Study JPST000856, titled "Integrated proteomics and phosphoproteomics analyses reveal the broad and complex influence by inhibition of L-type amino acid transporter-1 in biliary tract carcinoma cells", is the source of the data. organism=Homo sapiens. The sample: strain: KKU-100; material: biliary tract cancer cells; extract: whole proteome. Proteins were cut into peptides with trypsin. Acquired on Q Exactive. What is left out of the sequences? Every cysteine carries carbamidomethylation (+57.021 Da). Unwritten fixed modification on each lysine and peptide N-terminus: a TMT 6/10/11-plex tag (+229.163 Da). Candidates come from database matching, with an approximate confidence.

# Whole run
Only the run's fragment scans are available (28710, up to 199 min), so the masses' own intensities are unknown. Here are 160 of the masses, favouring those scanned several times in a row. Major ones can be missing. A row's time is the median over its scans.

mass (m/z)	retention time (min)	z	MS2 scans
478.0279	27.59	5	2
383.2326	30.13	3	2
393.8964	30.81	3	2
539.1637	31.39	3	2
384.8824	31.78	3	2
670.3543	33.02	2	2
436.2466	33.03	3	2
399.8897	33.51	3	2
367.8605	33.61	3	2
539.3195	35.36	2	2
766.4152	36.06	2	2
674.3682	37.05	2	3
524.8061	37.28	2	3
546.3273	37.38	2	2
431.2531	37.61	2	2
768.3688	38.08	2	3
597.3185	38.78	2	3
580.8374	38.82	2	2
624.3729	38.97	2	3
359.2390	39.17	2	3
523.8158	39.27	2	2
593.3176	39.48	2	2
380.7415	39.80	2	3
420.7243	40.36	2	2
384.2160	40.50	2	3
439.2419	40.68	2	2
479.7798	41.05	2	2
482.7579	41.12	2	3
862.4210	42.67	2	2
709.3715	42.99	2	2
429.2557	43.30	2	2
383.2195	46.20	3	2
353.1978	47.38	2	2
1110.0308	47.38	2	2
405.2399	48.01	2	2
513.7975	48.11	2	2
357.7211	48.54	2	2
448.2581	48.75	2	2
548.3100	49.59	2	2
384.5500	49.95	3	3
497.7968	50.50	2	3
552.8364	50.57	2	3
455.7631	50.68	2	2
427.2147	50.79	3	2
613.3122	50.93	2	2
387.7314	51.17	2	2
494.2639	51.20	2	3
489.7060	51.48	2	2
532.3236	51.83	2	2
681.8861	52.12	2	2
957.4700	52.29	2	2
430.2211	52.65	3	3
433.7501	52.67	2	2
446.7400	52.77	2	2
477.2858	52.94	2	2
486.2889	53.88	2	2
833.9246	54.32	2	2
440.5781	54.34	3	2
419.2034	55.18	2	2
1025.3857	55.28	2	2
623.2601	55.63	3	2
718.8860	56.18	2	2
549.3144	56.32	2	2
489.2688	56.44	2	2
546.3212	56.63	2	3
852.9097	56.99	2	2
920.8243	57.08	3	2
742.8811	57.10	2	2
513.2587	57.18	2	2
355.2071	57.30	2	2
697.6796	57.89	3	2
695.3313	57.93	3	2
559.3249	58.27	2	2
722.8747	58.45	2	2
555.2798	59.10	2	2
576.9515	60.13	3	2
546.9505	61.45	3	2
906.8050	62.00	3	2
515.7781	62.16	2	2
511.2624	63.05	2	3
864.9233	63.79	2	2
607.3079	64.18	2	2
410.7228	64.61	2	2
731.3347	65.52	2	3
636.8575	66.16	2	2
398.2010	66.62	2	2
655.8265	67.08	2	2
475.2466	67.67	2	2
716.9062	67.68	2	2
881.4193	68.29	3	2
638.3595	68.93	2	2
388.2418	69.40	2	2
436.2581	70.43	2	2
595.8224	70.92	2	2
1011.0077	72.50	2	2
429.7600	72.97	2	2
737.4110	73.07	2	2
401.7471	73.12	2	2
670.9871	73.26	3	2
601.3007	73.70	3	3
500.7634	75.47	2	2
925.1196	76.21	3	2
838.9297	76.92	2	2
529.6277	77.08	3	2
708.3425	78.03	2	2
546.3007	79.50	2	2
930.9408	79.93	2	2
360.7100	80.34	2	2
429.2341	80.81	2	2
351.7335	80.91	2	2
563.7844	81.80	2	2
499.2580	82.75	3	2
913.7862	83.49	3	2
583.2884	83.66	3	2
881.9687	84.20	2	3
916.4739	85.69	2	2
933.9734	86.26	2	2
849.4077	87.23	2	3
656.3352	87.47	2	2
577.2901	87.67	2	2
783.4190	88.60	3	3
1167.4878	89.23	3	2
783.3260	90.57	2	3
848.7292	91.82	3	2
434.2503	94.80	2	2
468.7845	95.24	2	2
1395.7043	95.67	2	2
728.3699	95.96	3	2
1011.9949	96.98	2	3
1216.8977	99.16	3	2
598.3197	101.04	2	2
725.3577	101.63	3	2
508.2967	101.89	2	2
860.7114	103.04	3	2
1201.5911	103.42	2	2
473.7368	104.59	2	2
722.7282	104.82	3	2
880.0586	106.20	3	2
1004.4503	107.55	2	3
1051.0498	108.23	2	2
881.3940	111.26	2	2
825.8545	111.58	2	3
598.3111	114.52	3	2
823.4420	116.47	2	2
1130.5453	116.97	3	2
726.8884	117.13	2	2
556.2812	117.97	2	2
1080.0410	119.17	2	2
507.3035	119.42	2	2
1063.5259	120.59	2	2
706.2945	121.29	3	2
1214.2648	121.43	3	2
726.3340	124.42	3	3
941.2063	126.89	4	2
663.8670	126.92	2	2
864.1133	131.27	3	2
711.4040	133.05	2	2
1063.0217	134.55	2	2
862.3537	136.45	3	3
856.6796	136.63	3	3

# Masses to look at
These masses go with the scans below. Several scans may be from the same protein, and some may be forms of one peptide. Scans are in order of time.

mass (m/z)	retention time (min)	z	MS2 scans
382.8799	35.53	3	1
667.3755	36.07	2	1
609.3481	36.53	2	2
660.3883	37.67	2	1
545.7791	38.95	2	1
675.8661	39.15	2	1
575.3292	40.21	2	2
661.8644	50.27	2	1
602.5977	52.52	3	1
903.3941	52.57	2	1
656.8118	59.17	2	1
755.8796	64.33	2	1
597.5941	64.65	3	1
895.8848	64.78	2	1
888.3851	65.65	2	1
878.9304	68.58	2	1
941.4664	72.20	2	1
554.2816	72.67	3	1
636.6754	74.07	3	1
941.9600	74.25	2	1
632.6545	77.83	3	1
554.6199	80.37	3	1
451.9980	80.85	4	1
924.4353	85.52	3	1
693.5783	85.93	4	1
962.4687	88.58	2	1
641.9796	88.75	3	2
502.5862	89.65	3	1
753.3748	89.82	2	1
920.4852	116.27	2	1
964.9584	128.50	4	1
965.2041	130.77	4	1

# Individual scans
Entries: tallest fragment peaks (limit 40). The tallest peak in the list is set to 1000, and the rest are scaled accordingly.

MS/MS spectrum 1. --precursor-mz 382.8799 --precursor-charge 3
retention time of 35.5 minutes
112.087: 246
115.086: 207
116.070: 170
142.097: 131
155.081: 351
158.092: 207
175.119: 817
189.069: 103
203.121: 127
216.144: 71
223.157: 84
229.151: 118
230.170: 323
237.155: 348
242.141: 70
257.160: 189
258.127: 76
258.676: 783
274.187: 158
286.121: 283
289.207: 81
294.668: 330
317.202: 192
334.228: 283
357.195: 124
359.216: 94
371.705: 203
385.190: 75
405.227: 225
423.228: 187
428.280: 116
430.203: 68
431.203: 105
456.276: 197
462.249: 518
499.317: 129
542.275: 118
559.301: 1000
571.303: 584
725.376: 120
Rank 1: SRDPGMVR [very strong, 99%]
Protein: DNA replication licensing factor MCM7 (MCM7, P33993)
Matched peaks: y1 175.12 | y2 274.19 | y3 405.23 | y4 462.25 | y5 559.30 | b1 317.20 | b2++ 237.16 | b3++ 294.67 | b5++ 371.71 | y1-NH3 158.09 | y2-NH3 257.16 | y5-NH3 542.28 | b2-NH3 456.28 | b3-NH3 571.30 | b5-NH3 725.38 | a1 289.21 | internal PG 155.08 | internal GM 189.07 | internal PGM 286.12 | internal PGMV 385.19 | immonium R-NH3 112.09 | intact tag 230.17

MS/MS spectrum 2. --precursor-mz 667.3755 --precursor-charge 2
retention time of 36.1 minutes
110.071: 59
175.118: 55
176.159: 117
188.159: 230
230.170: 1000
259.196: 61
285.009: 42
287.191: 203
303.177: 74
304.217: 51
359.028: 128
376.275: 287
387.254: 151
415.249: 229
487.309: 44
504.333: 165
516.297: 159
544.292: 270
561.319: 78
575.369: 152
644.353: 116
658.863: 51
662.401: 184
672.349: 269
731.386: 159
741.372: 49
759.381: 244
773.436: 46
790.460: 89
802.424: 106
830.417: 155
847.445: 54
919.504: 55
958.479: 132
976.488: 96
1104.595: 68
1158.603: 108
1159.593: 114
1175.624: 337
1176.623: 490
Rank 1: GQEQSAQK [very strong, 99%]
Protein: SEC23-interacting protein (SEC23IP, Q9Y6Y8)
Matched peaks: y1 376.28 | y2 504.33 | y3 575.37 | y4 662.40 | y5 790.46 | y6 919.50 | b1 287.19 | b2 415.25 | b3 544.29 | b4 672.35 | b5 759.38 | b6 830.42 | b7 958.48 | y2-NH3 487.31 | y5-NH3 773.44 | b5-H2O 741.37 | a1 259.20 | a2 387.25 | a3 516.30 | a4 644.35 | a5 731.39 | a6 802.42 | p-NH3++ 658.86 | intact tag 230.17

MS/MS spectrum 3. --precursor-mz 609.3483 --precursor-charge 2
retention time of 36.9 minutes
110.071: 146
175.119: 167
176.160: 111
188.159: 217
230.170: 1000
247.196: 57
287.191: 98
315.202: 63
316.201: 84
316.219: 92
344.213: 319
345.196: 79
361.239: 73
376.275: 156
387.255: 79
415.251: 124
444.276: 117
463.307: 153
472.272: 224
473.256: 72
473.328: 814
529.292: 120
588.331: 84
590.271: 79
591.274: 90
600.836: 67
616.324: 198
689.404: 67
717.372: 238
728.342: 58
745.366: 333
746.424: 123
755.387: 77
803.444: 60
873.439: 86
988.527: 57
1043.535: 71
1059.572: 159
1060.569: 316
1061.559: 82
Rank 1: NQGSEPK [very strong, 99%]
Protein: Integrin alpha-6 (ITGA6, P23229)
Matched peaks: y1 376.28 | y2 473.33 | y4 689.40 | y5 746.42 | b1 344.21 | b2 472.27 | b3 529.29 | b4 616.32 | b5 745.37 | b5-NH3 728.34 | a1 316.22 | a2 444.28 | a4 588.33 | a5 717.37 | p-NH3++ 600.84 | intact tag 230.17

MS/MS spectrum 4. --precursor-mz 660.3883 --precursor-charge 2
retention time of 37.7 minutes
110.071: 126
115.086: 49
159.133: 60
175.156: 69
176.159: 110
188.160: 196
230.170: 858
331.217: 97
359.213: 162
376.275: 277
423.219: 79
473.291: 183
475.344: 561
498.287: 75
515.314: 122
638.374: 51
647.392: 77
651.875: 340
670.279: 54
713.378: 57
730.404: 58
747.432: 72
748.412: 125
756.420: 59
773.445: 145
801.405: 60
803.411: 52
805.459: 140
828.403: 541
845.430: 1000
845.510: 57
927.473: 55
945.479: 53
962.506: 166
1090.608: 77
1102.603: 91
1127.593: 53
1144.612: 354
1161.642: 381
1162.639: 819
Rank 1: ERGTGDVK [very strong, 99%]
Protein: Ran-specific GTPase-activating protein (RANBP1, P43487)
Matched peaks: y1 376.28 | y2 475.34 | y4 647.39 | y6 805.46 | b1 359.21 | b2 515.31 | b5 730.40 | b6 845.43 | b6++ 423.22 | b2-NH3 498.29 | b5-NH3 713.38 | b6-NH3 828.40 | b7-NH3 927.47 | a1 331.22 | p-NH3++ 651.88 | intact tag 230.17

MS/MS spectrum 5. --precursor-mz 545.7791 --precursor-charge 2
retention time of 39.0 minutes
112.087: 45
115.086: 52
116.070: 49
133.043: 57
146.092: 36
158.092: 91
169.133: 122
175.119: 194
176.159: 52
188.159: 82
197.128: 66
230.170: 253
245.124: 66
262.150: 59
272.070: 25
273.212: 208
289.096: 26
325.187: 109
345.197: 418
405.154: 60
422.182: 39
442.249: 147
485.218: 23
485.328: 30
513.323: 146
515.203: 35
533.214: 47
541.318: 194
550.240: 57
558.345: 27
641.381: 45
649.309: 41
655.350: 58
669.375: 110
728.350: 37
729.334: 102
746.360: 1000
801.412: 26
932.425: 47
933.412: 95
Rank 1: DPVQCSR [very strong, 99%]
Protein: Parkinson disease protein 7 (PARK7, Q99497)
Matched peaks: y1 175.12 | y2 262.15 | y3 422.18 | y4 550.24 | y5 649.31 | y6 746.36 | b1 345.20 | b2 442.25 | b3 541.32 | b4 669.38 | y1-NH3 158.09 | y2-NH3 245.12 | y3-NH3 405.15 | y4-NH3 533.21 | y6-H2O 728.35 | y6-NH3 729.33 | a3 513.32 | a4 641.38 | internal PV-CO 169.13 | internal PV 197.13 | internal QC 289.10 | internal PVQ 325.19 | internal PVQC 485.22 | immonium R-NH3 112.09 | immonium C(cam) 133.04 | intact tag 230.17

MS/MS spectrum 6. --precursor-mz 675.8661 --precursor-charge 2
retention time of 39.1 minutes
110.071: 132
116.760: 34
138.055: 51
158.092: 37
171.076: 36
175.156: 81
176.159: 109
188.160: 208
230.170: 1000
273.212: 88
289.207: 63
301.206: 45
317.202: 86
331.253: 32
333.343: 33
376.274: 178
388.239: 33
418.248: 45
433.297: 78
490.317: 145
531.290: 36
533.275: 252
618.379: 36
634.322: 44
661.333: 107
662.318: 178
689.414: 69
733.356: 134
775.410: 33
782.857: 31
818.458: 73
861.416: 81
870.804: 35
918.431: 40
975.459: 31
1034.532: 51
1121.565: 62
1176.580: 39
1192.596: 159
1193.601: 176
Rank 1: STDEAQGGK [very strong, 99%]
Protein: Adenomatous polyposis coli protein (APC, P25054)
Matched peaks: y1 376.27 | y2 433.30 | y3 490.32 | y4 618.38 | y5 689.41 | y6 818.46 | y8 1034.53 | b1 317.20 | b2 418.25 | b3 533.28 | b4 662.32 | b5 733.36 | b6 861.42 | b7 918.43 | b8 975.46 | a1 289.21 | a4 634.32 | intact tag 230.17

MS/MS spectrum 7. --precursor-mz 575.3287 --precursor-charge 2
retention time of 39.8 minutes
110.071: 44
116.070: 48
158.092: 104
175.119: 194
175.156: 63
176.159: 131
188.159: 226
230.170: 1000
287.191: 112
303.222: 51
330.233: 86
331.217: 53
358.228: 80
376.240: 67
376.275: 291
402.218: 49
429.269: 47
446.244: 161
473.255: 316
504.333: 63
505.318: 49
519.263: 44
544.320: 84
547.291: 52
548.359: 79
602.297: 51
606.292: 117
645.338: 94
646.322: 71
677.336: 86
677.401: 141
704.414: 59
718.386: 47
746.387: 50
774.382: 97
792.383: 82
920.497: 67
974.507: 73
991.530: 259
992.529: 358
Rank 1: GAATDEK [moderate, 75%]
Protein: Adenomatous polyposis coli protein (APC, P25054), if the peptide is right
Matched peaks: y1 376.28 | y2 505.32 | b1 287.19 | b2 358.23 | b3 429.27 | b5 645.34 | b6 774.38 | a2 330.23 | a6 746.39 | intact tag 230.17

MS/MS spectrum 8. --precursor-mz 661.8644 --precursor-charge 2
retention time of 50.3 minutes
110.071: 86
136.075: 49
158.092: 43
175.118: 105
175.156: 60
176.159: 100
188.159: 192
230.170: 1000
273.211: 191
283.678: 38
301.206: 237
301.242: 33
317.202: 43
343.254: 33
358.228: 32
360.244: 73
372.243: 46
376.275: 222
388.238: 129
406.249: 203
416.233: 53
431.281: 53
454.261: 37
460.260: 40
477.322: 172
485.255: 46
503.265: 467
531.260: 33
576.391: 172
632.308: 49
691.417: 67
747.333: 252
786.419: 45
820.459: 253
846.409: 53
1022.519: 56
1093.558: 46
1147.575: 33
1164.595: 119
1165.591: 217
Rank 1: ASN[+0.9840]EDVTK [very strong, 99%]
Protein: PC4 and SFRS1-interacting protein (PSIP1, O75475)
Matched peaks: y1 376.28 | y2 477.32 | y3 576.39 | y4 691.42 | y5 820.46 | y7 1022.52 | b1 301.21 | b2 388.24 | b3 503.27 | b4 632.31 | b5 747.33 | b6 846.41 | b3-H2O 485.26 | a1 273.21 | a2 360.24 | intact tag 230.17

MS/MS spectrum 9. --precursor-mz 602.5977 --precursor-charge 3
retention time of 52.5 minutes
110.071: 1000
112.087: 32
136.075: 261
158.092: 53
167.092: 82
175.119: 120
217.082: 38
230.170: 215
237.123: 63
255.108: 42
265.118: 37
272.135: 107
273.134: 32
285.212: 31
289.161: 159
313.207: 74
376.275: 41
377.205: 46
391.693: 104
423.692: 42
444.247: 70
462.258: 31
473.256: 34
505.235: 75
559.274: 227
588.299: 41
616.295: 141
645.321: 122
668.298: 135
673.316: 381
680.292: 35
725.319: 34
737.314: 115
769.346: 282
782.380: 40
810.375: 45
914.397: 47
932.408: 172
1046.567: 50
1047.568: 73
Rank 1: M[+15.9949]MN[+0.9840]GGHYTYSENR [strong, 85%] or MM[+15.9949]N[+0.9840]GGHYTYSENR [very weak, 5%]
The fragments leave the site open.
Protein: Parkinson disease protein 7 (PARK7, Q99497)
Matched peaks (best match): y1 175.12 | y2 289.16 | y4 505.24 | y5 668.30 | y6 769.35 | y7 932.41 | b1 377.21 | b4 680.29 | b5 737.31 | y1-NH3 158.09 | y2-NH3 272.14 | y7-H2O 914.40 | b2-CH4SO 444.25 | b3-CH4SO 559.27 | b4-CH4SO 616.30 | b5-CH4SO 673.32 | b6-CH4SO 810.38 | internal SE 217.08 | internal YT-CO 237.12 | internal YT 265.12 | immonium H 110.07 | immonium R-NH3 112.09 | immonium Y 136.08 | intact tag 230.17

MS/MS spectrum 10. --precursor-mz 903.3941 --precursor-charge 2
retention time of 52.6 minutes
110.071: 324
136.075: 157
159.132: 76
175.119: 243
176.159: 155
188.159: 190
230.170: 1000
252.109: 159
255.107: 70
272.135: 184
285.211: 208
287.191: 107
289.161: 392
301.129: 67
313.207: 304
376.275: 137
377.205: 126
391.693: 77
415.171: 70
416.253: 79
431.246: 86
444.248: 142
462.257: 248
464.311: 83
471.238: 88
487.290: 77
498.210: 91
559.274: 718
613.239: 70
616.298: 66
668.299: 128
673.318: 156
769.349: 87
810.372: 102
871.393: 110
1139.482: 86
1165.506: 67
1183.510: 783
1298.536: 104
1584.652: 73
The same neutral mass as scan 9, in a different charge state and at about the same time. The peaks in common include scan 9's b1, y1, y2, y5 and y6.
Rank 1: M[+15.9949]MN[+0.9840]GGHYTYSENR [very strong, 98%]
Protein: Parkinson disease protein 7 (PARK7, Q99497)
Matched peaks: y1 175.12 | y2 289.16 | y5 668.30 | y6 769.35 | y10 1183.51 | y11 1298.54 | b1 377.21 | y2-NH3 272.14 | y10-H2O 1165.51 | b2-CH4SO 444.25 | b3-CH4SO 559.27 | b4-CH4SO 616.30 | b5-CH4SO 673.32 | b6-CH4SO 810.37 | p-CH4SO++ 871.39 | internal GGH 252.11 | internal GGHY 415.17 | immonium H 110.07 | immonium Y 136.08 | intact tag 230.17

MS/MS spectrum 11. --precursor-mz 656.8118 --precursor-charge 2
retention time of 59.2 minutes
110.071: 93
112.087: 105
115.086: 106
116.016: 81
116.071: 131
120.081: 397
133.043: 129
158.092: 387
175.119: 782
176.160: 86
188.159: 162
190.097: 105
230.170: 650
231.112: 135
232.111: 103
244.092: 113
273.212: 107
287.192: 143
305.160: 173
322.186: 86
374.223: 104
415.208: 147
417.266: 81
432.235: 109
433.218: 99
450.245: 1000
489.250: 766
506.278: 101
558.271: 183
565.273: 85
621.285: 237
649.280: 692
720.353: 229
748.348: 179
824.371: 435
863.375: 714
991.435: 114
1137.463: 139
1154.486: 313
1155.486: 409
Rank 1: GSDCVDQFR [very strong, 99%]
Protein: Mitochondrial intermembrane space import and assembly protein 40 (CHCHD4, Q8N4Q1)
Matched peaks: y1 175.12 | y2 322.19 | y3 450.25 | y4 565.27 | y6 824.37 | b1 287.19 | b2 374.22 | b3 489.25 | b4 649.28 | b5 748.35 | b6 863.38 | b7 991.44 | y1-NH3 158.09 | y2-NH3 305.16 | y3-H2O 432.24 | y3-NH3 433.22 | a4 621.29 | a5 720.35 | internal DQ 244.09 | immonium R-NH3 112.09 | immonium F 120.08 | immonium C(cam) 133.04 | intact tag 230.17

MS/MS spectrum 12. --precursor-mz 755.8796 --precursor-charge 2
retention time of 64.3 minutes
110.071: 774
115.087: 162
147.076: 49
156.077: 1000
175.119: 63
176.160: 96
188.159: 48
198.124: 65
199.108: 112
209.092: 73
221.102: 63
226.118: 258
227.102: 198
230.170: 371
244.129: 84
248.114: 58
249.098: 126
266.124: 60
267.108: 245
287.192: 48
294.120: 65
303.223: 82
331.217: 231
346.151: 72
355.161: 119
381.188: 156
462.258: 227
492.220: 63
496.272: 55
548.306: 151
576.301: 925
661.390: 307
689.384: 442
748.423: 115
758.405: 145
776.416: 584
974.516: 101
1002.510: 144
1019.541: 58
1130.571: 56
Rank 1: TMNISPEQPQH [very strong, 99%]
Protein: SEC23-interacting protein (SEC23IP, Q9Y6Y8)
Matched peaks: y1 156.08 | y3 381.19 | b1 331.22 | b2 462.26 | b3 576.30 | b4 689.38 | b5 776.42 | b7 1002.51 | b8 1130.57 | y2-H2O 266.12 | y2-NH3 267.11 | y4-NH3 492.22 | b5-H2O 758.41 | a1 303.22 | a3 548.31 | a4 661.39 | a5 748.42 | a7 974.52 | internal QP-CO 198.12 | internal PE-CO 199.11 | internal PE-H2O 209.09 | internal QP 226.12 | internal PE 227.10 | internal PEQ 355.16 | immonium H 110.07 | intact tag 230.17

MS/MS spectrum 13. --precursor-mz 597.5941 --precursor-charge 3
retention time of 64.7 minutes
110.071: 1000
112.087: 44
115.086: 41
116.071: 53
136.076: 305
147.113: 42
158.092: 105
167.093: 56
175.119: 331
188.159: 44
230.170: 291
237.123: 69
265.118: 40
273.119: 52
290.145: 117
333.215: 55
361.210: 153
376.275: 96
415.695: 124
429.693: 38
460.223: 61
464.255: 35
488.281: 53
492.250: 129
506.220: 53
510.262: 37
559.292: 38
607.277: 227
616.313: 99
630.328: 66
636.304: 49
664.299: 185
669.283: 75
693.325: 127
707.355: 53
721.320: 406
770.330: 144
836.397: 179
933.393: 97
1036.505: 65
Rank 1: MMN[+0.9840]GGHYTYSEN[+0.9840]R [very strong, 99%]
Protein: Parkinson disease protein 7 (PARK7, Q99497)
Matched peaks: y1 175.12 | y2 290.15 | y4 506.22 | y5 669.28 | y6 770.33 | y7 933.39 | b1 361.21 | b2 492.25 | b3 607.28 | b4 664.30 | b5 721.32 | b6++ 429.69 | y1-NH3 158.09 | y2-NH3 273.12 | a1 333.22 | a2 464.26 | a4 636.30 | a5 693.33 | internal YT-CO 237.12 | internal YT 265.12 | immonium H 110.07 | immonium R-NH3 112.09 | immonium Y 136.08 | intact tag 230.17

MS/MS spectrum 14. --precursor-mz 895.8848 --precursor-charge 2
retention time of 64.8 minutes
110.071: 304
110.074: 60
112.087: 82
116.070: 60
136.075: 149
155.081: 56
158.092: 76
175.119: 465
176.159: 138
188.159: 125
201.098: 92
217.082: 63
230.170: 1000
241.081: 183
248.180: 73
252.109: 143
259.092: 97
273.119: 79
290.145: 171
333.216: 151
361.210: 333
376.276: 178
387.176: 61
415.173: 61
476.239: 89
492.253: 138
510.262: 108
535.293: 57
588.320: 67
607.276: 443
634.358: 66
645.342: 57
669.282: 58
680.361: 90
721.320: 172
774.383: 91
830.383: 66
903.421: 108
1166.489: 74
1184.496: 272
Same neutral mass as scan 13, in a different charge state and at about the same time. Recurring here: scan 13's b1, b2, b3, b5, y1, y2 and y5.
Rank 1: MMN[+0.9840]GGHYTYSEN[+0.9840]R [very strong, 99%]
Protein: Parkinson disease protein 7 (PARK7, Q99497)
Matched peaks: y1 175.12 | y2 290.15 | y5 669.28 | y10 1184.50 | b1 361.21 | b2 492.25 | b3 607.28 | b5 721.32 | y1-NH3 158.09 | y2-NH3 273.12 | y10-H2O 1166.49 | a1 333.22 | internal SE 217.08 | internal GGH 252.11 | internal GGHY 415.17 | immonium H 110.07 | immonium R-NH3 112.09 | immonium Y 136.08 | intact tag 230.17

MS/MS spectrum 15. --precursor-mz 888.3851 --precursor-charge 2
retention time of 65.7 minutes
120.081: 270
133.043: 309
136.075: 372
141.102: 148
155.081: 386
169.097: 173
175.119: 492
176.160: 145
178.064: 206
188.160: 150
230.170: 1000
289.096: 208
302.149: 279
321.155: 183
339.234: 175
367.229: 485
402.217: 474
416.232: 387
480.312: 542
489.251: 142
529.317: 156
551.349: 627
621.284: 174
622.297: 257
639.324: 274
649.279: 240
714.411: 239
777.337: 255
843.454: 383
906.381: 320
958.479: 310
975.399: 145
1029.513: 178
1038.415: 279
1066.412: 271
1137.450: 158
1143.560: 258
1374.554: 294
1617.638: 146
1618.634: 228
Rank 1: GDSCQECAPGFYR [very strong, 99%]
Protein: Laminin subunit alpha-5 (LAMA5, O15230)
Matched peaks: y1 175.12 | y5 639.32 | y11 1374.55 | b2 402.22 | b3 489.25 | b4 649.28 | b5 777.34 | b6 906.38 | b7 1066.41 | b8 1137.45 | y2-NH3 321.16 | y5-NH3 622.30 | a4 621.28 | a7 1038.42 | internal PGF 302.15 | immonium F 120.08 | immonium C(cam) 133.04 | immonium Y 136.08 | intact tag 230.17

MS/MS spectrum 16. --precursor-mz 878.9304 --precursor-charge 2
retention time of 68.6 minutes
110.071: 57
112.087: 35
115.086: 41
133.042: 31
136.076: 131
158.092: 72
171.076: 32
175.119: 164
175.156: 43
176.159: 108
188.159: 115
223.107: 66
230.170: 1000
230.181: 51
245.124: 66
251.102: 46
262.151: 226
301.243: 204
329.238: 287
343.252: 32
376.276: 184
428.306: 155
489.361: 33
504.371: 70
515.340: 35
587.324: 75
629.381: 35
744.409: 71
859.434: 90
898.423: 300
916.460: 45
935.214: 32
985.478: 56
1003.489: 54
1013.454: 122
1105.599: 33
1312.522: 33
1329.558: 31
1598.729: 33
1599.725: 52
Rank 1: VVSNDDGSISYESR [very strong, 99%]
Protein: Protein strawberry notch homolog 1 (SBNO1, A3KN83)
Matched peaks: y1 175.12 | y2 262.15 | y8 898.42 | y9 1013.45 | y12 1329.56 | b1 329.24 | b2 428.31 | b3 515.34 | b4 629.38 | b5 744.41 | b6 859.43 | b7 916.46 | b8 1003.49 | y1-NH3 158.09 | y2-NH3 245.12 | y12-NH3 1312.52 | b8-H2O 985.48 | a1 301.24 | internal SY-CO 223.11 | internal SY 251.10 | immonium R-NH3 112.09 | immonium Y 136.08 | intact tag 230.17

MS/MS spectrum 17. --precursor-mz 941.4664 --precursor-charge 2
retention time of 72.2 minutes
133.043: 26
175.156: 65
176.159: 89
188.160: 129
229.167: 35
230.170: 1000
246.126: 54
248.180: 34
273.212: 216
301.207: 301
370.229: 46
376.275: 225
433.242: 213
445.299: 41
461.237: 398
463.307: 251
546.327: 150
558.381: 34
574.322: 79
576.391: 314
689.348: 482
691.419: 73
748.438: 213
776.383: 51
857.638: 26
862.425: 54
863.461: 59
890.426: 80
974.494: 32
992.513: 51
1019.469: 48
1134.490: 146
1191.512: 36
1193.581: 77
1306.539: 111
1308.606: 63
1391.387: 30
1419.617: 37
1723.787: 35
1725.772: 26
Rank 1: ACIDSNEDGDLSK [very strong, 99%]
Protein: Tripeptidyl-peptidase 2 (TPP2, P29144)
Matched peaks: y1 376.28 | y2 463.31 | y3 576.39 | y4 691.42 | y5 748.44 | y6 863.46 | y7 992.51 | y9 1193.58 | y10 1308.61 | b1 301.21 | b2 461.24 | b3 574.32 | b4 689.35 | b5 776.38 | b6 890.43 | b7 1019.47 | b8 1134.49 | b9 1191.51 | b10 1306.54 | b11 1419.62 | y2-H2O 445.30 | y3-H2O 558.38 | y7-H2O 974.49 | a1 273.21 | a2 433.24 | a3 546.33 | a6 862.43 | immonium C(cam) 133.04 | intact tag 230.17

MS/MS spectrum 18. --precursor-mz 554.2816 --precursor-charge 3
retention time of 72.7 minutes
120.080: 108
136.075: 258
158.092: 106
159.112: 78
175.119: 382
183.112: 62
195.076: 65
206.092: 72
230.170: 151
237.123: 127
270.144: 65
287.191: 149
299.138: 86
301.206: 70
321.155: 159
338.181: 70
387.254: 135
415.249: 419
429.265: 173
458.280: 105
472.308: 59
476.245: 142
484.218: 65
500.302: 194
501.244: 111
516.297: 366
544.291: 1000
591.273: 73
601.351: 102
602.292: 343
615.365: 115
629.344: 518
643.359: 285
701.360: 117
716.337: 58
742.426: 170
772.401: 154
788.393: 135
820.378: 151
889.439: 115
Rank 1: GQEVETSVTYYR [very strong, 99%]
Protein: Cytochrome b5 type B (CYB5B, O43169)
Matched peaks: y1 175.12 | y2 338.18 | y3 501.24 | y4 602.29 | y5 701.36 | y6 788.39 | y7 889.44 | b1 287.19 | b2 415.25 | b3 544.29 | b4 643.36 | b5 772.40 | y1-NH3 158.09 | y2-NH3 321.16 | y3-NH3 484.22 | a2 387.25 | a3 516.30 | a4 615.37 | immonium Y 136.08 | intact tag 230.17

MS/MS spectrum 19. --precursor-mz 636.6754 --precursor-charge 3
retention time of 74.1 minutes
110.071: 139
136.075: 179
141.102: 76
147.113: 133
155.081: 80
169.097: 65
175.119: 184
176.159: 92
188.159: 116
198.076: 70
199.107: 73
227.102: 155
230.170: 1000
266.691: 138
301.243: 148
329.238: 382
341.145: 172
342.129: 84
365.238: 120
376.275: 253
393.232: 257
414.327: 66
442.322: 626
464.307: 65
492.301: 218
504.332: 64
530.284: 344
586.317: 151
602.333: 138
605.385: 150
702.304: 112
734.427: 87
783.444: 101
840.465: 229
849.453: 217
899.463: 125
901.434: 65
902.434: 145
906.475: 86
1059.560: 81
Rank 1: YVLEDGPEEDRK [very strong, 99%]
Protein: Tubulin-specific chaperone E (TBCE, Q15813)
Matched peaks: y1 376.28 | y2++ 266.69 | y7 1059.56 | y7++ 530.28 | b1 393.23 | b2 492.30 | b3 605.39 | b4 734.43 | b5 849.45 | b6 906.48 | a1 365.24 | a2 464.31 | immonium Y 136.08 | intact tag 230.17

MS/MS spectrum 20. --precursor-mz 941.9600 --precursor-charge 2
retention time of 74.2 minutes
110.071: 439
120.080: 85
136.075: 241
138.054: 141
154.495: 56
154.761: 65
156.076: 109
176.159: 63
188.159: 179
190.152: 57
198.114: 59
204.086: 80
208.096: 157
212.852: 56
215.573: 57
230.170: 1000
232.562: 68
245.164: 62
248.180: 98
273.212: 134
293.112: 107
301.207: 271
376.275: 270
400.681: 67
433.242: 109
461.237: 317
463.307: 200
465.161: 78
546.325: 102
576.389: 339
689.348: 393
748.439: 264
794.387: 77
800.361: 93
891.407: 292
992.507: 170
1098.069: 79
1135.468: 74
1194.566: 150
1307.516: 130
Compared with scan 17, this peptide measures about 0.99 Da heavier. Shared peaks include scan 17's b1, b2, b4, y1, y2, y3, y5 and y7. Shifted by that mass: that scan's b6 to 891.41, b8 to 1135.47, b10 to 1307.52, y9 to 1194.57.
Rank 1: ACIDSN[+0.9840]EDGDLSK [very strong, 99%]
Protein: Tripeptidyl-peptidase 2 (TPP2, P29144)
Matched peaks: y1 376.28 | y2 463.31 | y3 576.39 | y5 748.44 | y7 992.51 | y9 1194.57 | b1 301.21 | b2 461.24 | b4 689.35 | b6 891.41 | b8 1135.47 | b10 1307.52 | a1 273.21 | a2 433.24 | a3 546.33 | intact tag 230.17

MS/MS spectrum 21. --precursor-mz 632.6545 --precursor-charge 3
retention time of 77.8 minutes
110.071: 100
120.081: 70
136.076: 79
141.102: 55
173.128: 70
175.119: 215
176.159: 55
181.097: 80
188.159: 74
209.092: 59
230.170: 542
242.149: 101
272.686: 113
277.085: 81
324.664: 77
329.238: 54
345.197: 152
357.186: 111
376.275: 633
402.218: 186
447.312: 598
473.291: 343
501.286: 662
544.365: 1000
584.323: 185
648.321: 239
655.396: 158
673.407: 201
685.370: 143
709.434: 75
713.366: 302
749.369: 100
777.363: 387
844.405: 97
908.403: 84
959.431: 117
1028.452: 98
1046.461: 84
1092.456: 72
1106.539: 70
Rank 1: DGVM[+15.9949]EMN[+0.9840]SIEPAK [strong, 95%]
Protein: Solute carrier family 2, facilitated glucose transporter member 3 (SLC2A3, P11169)
Matched peaks: y1 376.28 | y2 447.31 | y3 544.37 | y3++ 272.69 | y4 673.41 | b1 345.20 | b2 402.22 | b3 501.29 | b4 648.32 | b5 777.36 | b6 908.40 | y4-H2O 655.40 | b4-CH4SO 584.32 | b5-CH4SO 713.37 | b6-CH4SO 844.41 | b7-CH4SO 959.43 | b8-CH4SO 1046.46 | b8-H2O 1092.46 | a3 473.29 | a5 749.37 | internal M[+15.9949]E 277.09 | intact tag 230.17

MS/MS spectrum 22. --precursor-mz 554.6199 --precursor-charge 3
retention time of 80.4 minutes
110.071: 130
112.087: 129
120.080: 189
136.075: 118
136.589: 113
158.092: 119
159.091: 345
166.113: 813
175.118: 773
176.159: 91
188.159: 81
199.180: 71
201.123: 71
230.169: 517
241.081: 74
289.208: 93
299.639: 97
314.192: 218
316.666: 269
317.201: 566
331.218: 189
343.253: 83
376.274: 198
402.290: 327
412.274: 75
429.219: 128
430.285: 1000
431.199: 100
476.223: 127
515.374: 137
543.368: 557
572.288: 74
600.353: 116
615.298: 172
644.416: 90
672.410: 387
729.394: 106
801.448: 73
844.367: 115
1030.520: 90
Rank 1: SLIEEGGDWDRR [very strong, 99%]
Protein: 26S proteasome non-ATPase regulatory subunit 6 (PSMD6, Q15008)
Matched peaks: y1 175.12 | y2 331.22 | y2++ 166.11 | y4++ 316.67 | y7++ 431.20 | b1 317.20 | b2 430.29 | b3 543.37 | b4 672.41 | b5 801.45 | b8 1030.52 | y1-NH3 158.09 | y2-NH3 314.19 | y3-NH3 429.22 | y4-NH3 615.30 | y7-NH3 844.37 | b2-H2O 412.27 | a1 289.21 | a2 402.29 | a3 515.37 | a4 644.42 | immonium R-NH3 112.09 | immonium W 159.09 | intact tag 230.17

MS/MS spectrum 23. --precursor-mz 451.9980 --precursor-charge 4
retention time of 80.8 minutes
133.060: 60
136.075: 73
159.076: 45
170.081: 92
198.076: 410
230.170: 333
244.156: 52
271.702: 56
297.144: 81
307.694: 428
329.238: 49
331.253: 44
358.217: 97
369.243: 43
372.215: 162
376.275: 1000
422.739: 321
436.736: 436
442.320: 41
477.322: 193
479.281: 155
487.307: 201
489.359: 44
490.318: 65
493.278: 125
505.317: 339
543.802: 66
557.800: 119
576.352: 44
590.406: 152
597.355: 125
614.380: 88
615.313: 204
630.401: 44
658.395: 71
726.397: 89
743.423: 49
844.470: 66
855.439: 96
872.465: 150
Rank 1: RLDEELEDAEK [very strong, 99%]
Protein: 26S proteasome non-ATPase regulatory subunit 6 (PSMD6, Q15008)
Matched peaks: y1 376.28 | y2 505.32 | y3 576.35 | b3 614.38 | b3++ 307.69 | b4 743.42 | b4++ 372.22 | b5 872.47 | b5++ 436.74 | b6++ 493.28 | b7++ 557.80 | b8++ 615.31 | y2-H2O 487.31 | y2-H2O++ 244.16 | b3-NH3 597.36 | b4-NH3 726.40 | b5-NH3 855.44 | a5 844.47 | intact tag 230.17

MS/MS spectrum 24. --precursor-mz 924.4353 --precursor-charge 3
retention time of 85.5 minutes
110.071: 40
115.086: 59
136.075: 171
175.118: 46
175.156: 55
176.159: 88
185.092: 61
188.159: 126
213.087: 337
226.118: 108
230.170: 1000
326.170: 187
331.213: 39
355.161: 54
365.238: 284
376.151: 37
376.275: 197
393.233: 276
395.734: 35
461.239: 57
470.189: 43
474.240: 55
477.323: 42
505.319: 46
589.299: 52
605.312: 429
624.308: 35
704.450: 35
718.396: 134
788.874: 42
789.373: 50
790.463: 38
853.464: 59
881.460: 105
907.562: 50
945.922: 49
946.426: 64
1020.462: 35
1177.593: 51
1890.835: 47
Rank 1: YPDLYPQEDEDEEEEREK [very strong, 99%]
Protein: Mitochondrial intermembrane space import and assembly protein 40 (CHCHD4, Q8N4Q1)
Matched peaks: y1 376.28 | y2 505.32 | y3++ 331.21 | y4 790.46 | y4++ 395.73 | y7 1177.59 | y7++ 589.30 | y13 1890.84 | y13++ 945.92 | b1 393.23 | b3 605.31 | b4 718.40 | b5 881.46 | a1 365.24 | a5 853.46 | internal PD-CO 185.09 | internal PD 213.09 | internal PQ 226.12 | internal PDL 326.17 | internal PQE 355.16 | internal PQED 470.19 | immonium Y 136.08 | intact tag 230.17 | y13++ 13C 946.43

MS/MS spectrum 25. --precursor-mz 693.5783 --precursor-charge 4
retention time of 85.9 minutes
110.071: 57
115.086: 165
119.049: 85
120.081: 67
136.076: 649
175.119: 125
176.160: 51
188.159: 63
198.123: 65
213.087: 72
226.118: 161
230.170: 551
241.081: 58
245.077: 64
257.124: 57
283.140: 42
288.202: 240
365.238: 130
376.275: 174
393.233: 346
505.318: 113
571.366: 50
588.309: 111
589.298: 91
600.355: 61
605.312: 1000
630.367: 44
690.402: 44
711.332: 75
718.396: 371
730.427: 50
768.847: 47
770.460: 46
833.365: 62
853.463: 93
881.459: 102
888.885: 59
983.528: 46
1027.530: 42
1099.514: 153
The same neutral mass as scan 24, at another charge and at about the same time. The peaks in common include that scan's b1, b3, b4, b5, y1, y2 and y7++.
Rank 1: YPDLYPQEDEDEEEEREK [very strong, 99%]
Protein: Mitochondrial intermembrane space import and assembly protein 40 (CHCHD4, Q8N4Q1)
Matched peaks: y1 376.28 | y2 505.32 | y7++ 589.30 | y9++ 711.33 | y10++ 768.85 | y11++ 833.37 | b1 393.23 | b3 605.31 | b4 718.40 | b5 881.46 | y12-NH3++ 888.89 | a1 365.24 | a4 690.40 | a5 853.46 | internal PQ-CO 198.12 | internal PD 213.09 | internal PQ 226.12 | internal ED 245.08 | immonium Y 136.08 | intact tag 230.17

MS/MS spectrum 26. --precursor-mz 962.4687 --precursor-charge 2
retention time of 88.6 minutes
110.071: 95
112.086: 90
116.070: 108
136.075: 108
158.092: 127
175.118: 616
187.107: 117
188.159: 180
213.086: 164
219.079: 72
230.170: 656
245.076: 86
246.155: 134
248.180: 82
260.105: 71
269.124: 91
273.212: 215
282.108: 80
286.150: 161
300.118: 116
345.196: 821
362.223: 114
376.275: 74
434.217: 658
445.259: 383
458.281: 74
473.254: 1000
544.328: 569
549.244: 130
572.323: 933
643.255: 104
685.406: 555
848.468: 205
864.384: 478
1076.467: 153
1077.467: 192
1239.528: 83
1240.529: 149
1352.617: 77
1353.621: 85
Rank 1: DQVIYPDSVEDMQR [very strong, 99%]
Protein: ATP-binding cassette sub-family D member 1 (ABCD1, P33897)
Matched peaks: y1 175.12 | y3 434.22 | y4 549.24 | y7 864.38 | y9 1076.47 | y10 1239.53 | y11 1352.62 | b1 345.20 | b2 473.25 | b3 572.32 | b4 685.41 | b5 848.47 | y1-NH3 158.09 | y2-NH3 286.15 | a2 445.26 | a3 544.33 | internal SV 187.11 | internal PD 213.09 | internal ED 245.08 | internal MQ 260.11 | internal PDS-H2O 282.11 | internal PDS 300.12 | internal PDSVED 643.26 | immonium R-NH3 112.09 | immonium Y 136.08 | intact tag 230.17 | y9 13C 1077.47 | y11 13C 1353.62

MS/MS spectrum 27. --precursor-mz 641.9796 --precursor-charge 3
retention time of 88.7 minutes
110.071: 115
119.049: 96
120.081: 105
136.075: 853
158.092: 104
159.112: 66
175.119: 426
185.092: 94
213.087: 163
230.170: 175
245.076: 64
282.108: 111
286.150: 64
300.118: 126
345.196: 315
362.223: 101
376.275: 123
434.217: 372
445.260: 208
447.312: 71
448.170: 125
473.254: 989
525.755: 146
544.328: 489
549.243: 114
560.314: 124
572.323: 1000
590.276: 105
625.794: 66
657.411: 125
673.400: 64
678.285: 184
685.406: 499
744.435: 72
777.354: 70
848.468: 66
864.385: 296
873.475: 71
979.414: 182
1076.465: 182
The same neutral mass as scan 26, in a different charge state and at about the same time. The peaks in common include that scan's b3, b4, b5, y1, y3, y4, y7 and y9.
Rank 1: DQVIYPDSVEDMQR [very strong, 99%]
Protein: ATP-binding cassette sub-family D member 1 (ABCD1, P33897)
Matched peaks: y1 175.12 | y3 434.22 | y4 549.24 | y5 678.29 | y6 777.35 | y7 864.39 | y8 979.41 | y9 1076.47 | b1 345.20 | b2 473.25 | b3 572.32 | b4 685.41 | b5 848.47 | y1-NH3 158.09 | y2-NH3 286.15 | a2 445.26 | a3 544.33 | a4 657.41 | internal PD-CO 185.09 | internal PD 213.09 | internal ED 245.08 | internal PDS-H2O 282.11 | internal PDS 300.12 | immonium Y 136.08 | intact tag 230.17

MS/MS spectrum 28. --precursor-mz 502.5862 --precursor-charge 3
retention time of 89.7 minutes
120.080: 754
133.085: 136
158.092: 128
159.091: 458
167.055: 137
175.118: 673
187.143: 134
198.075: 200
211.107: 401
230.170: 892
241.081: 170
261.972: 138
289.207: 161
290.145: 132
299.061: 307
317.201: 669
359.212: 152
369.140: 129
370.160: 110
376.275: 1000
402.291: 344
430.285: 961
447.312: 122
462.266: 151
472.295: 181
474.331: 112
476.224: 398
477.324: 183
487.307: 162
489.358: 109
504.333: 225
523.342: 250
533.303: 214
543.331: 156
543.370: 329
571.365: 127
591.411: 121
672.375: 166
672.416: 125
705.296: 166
Against scan 22, the neutral mass is about 156.10 Da lighter. The peaks in common include that scan's b1, b2, b3, b4 and y1.
Rank 1: SLIEEGGDWDR [very strong, 99%]
Protein: 26S proteasome non-ATPase regulatory subunit 6 (PSMD6, Q15008)
Matched peaks: y1 175.12 | y2 290.15 | y3 476.22 | y6 705.30 | b1 317.20 | b2 430.29 | b3 543.37 | b4 672.42 | y1-NH3 158.09 | a1 289.21 | a2 402.29 | immonium W 159.09 | intact tag 230.17

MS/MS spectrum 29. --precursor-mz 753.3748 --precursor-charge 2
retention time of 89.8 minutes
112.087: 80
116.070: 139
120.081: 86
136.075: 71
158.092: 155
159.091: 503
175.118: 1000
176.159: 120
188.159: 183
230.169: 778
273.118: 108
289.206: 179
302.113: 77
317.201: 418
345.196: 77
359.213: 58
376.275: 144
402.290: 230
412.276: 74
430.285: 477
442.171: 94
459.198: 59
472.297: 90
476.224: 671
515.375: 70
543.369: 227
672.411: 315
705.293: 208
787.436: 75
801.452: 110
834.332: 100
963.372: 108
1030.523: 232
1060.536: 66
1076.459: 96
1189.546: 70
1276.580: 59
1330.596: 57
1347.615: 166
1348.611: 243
The same neutral mass as scan 28, at another charge and at about the same time. Recurring here: that scan's b1, b2, b3, b4, y1, y3 and y6.
Rank 1: SLIEEGGDWDR [very strong, 99%]
Protein: 26S proteasome non-ATPase regulatory subunit 6 (PSMD6, Q15008)
Matched peaks: y1 175.12 | y3 476.22 | y6 705.29 | y7 834.33 | y8 963.37 | y9 1076.46 | y10 1189.55 | b1 317.20 | b2 430.29 | b3 543.37 | b4 672.41 | b5 801.45 | b8 1030.52 | y1-NH3 158.09 | y2-NH3 273.12 | y3-NH3 459.20 | b2-H2O 412.28 | a1 289.21 | a2 402.29 | a3 515.38 | internal DW 302.11 | immonium R-NH3 112.09 | immonium W 159.09 | intact tag 230.17

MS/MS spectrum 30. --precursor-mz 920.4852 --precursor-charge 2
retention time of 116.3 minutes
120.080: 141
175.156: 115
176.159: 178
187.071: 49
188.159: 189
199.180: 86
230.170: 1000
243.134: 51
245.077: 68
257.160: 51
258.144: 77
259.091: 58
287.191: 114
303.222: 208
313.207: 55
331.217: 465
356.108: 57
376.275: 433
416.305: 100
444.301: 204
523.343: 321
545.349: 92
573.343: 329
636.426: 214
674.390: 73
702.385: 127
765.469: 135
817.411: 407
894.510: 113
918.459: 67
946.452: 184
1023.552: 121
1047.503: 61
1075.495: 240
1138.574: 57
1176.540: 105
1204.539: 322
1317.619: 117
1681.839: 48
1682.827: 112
Rank 1: TLEEDEEELFK [very strong, 99%]
Protein: Ran-specific GTPase-activating protein (RANBP1, P43487)
Matched peaks: y1 376.28 | y2 523.34 | y3 636.43 | y4 765.47 | y5 894.51 | y6 1023.55 | y7 1138.57 | b1 331.22 | b2 444.30 | b3 573.34 | b4 702.39 | b5 817.41 | b6 946.45 | b7 1075.50 | b8 1204.54 | b9 1317.62 | a1 303.22 | a2 416.31 | a3 545.35 | a4 674.39 | a6 918.46 | a7 1047.50 | a8 1176.54 | internal LE 243.13 | internal ED 245.08 | internal EE 259.09 | immonium F 120.08 | intact tag 230.17

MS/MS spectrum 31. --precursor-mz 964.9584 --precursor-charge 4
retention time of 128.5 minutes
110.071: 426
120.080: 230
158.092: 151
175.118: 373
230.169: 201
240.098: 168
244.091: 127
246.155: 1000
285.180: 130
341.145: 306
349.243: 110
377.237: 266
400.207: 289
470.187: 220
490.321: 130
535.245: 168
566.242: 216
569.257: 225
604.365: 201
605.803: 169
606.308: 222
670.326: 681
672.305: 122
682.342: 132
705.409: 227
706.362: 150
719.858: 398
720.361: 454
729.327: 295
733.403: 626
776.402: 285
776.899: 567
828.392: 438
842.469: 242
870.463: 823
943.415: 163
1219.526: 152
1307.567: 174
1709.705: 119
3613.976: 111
Rank 1: FLNEHPGGEEVLLEQAGVDASESFEDVGHSSDAR [very strong, 99%]
Protein: Cytochrome b5 type B (CYB5B, O43169)
Matched peaks: y1 175.12 | y2 246.16 | y5 535.25 | y6 672.31 | y7 729.33 | y8 828.39 | y9 943.42 | y11 1219.53 | b1 377.24 | b2 490.32 | b3 604.37 | b4 733.40 | b5 870.46 | b9++ 605.80 | b10++ 670.33 | b11++ 719.86 | b12++ 776.40 | y1-NH3 158.09 | a1 349.24 | a4 705.41 | a5 842.47 | internal NE 244.09 | internal PGGE 341.15 | internal PGGEE 470.19 | internal PGGEEV 569.26 | immonium H 110.07 | immonium F 120.08 | intact tag 230.17 | b9++ 13C 606.31 | b11++ 13C 720.36

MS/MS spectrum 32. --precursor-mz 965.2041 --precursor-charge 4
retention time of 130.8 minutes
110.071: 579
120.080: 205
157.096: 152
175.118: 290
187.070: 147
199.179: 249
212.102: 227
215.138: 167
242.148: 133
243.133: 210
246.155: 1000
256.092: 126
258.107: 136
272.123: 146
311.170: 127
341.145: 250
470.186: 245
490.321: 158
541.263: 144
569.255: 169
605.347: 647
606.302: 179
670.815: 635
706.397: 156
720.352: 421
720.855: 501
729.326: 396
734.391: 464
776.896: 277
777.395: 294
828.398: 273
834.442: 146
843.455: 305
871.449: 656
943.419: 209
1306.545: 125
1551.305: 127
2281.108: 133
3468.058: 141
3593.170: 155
Against scan 31, this peptide measures about 0.98 Da heavier. Shared peaks include that scan's b2, y1, y2, y7, y8 and y9. Moved by the same mass, divided by the ion's charge: that scan's b3 to 605.35, b4 to 734.39, b5 to 871.45, b9++ to 606.30, b10++ to 670.82.
Rank 1: FLN[+0.9840]EHPGGEEVLLEQAGVDASESFEDVGHSSDAR [strong, 90%]
Protein: Cytochrome b5 type B (CYB5B, O43169)
Matched peaks: y1 175.12 | y2 246.16 | y7 729.33 | y8 828.40 | y9 943.42 | b2 490.32 | b3 605.35 | b4 734.39 | b5 871.45 | b9++ 606.30 | b10++ 670.82 | b11++ 720.35 | b12++ 776.90 | a4 706.40 | a5 843.46 | internal GV 157.10 | internal GE 187.07 | internal PGG 212.10 | internal LE-CO 215.14 | internal LE 243.13 | internal EQ 258.11 | internal GVD 272.12 | internal PGGE 341.15 | internal PGGEE 470.19 | internal PGGEEV 569.26 | immonium H 110.07 | immonium F 120.08 | b11++ 13C 720.86 | b12++ 13C 777.40

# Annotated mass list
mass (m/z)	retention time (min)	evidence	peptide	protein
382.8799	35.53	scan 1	SRDPGMVR	MCM7
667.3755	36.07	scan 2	GQEQSAQK	SEC23IP
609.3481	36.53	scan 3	NQGSEPK	ITGA6
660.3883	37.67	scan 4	ERGTGDVK	RANBP1
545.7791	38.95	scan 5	DPVQCSR	PARK7
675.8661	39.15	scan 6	STDEAQGGK	APC
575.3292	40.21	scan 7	GAATDEK (uncertain)	APC, if the peptide is right
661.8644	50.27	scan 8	ASN[+0.9840]EDVTK	PSIP1
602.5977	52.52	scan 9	M[+15.9949]MN[+0.9840]GGHYTYSENR (site uncertain)	PARK7
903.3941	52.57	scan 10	M[+15.9949]MN[+0.9840]GGHYTYSENR	PARK7
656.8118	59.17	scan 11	GSDCVDQFR	CHCHD4
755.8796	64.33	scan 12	TMNISPEQPQH	SEC23IP
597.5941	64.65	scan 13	MMN[+0.9840]GGHYTYSEN[+0.9840]R	PARK7
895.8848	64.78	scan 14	MMN[+0.9840]GGHYTYSEN[+0.9840]R	PARK7
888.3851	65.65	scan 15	GDSCQECAPGFYR	LAMA5
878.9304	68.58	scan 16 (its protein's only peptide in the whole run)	VVSNDDGSISYESR	SBNO1 (rests on one peptide)
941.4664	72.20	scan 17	ACIDSNEDGDLSK	TPP2
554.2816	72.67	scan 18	GQEVETSVTYYR	CYB5B
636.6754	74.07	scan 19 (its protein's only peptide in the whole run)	YVLEDGPEEDRK	TBCE (rests on one peptide)
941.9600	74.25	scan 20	ACIDSN[+0.9840]EDGDLSK	TPP2
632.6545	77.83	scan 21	DGVM[+15.9949]EMN[+0.9840]SIEPAK	SLC2A3
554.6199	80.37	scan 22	SLIEEGGDWDRR	PSMD6
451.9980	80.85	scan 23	RLDEELEDAEK	PSMD6
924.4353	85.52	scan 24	YPDLYPQEDEDEEEEREK	CHCHD4
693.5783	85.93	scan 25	YPDLYPQEDEDEEEEREK	CHCHD4
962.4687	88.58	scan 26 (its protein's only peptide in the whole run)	DQVIYPDSVEDMQR	ABCD1 (rests on one peptide)
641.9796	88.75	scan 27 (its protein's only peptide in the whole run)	DQVIYPDSVEDMQR	ABCD1 (rests on one peptide)
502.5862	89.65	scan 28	SLIEEGGDWDR	PSMD6
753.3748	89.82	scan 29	SLIEEGGDWDR	PSMD6
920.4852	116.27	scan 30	TLEEDEEELFK	RANBP1
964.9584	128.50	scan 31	FLNEHPGGEEVLLEQAGVDASESFEDVGHSSDAR	CYB5B
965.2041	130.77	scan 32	FLN[+0.9840]EHPGGEEVLLEQAGVDASESFEDVGHSSDAR	CYB5B

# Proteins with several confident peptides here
- Scans 2 and 12: 2 peptides of SEC23-interacting protein (SEC23IP, Q9Y6Y8). These scans cover residues 724-731 and 990-1000 of its 1000 residues.
- Scans 4 and 30: 2 peptides of Ran-specific GTPase-activating protein (RANBP1, P43487). These scans cover residues 40-50 and 69-76 of its 201 residues.
- Scans 5, 9, 10, 13 and 14: 2 peptides of Parkinson disease protein 7 (PARK7, Q99497). These scans cover residues 42-48 and 133-145 of its 189 residues.
- Scans 11, 24 and 25: 2 peptides of Mitochondrial intermembrane space import and assembly protein 40 (CHCHD4, Q8N4Q1). These scans cover residues 84-92 and 101-118 of its 142 residues.
- Scans 18, 31 and 32: 2 peptides of Cytochrome b5 type B (CYB5B, O43169). These scans cover residues 17-28 and 55-88 of its 150 residues.
- Scans 22, 23, 28 and 29: 3 peptides of 26S proteasome non-ATPase regulatory subunit 6 (PSMD6, Q15008). These scans cover residues 83-93 and 166-177 of its 389 residues.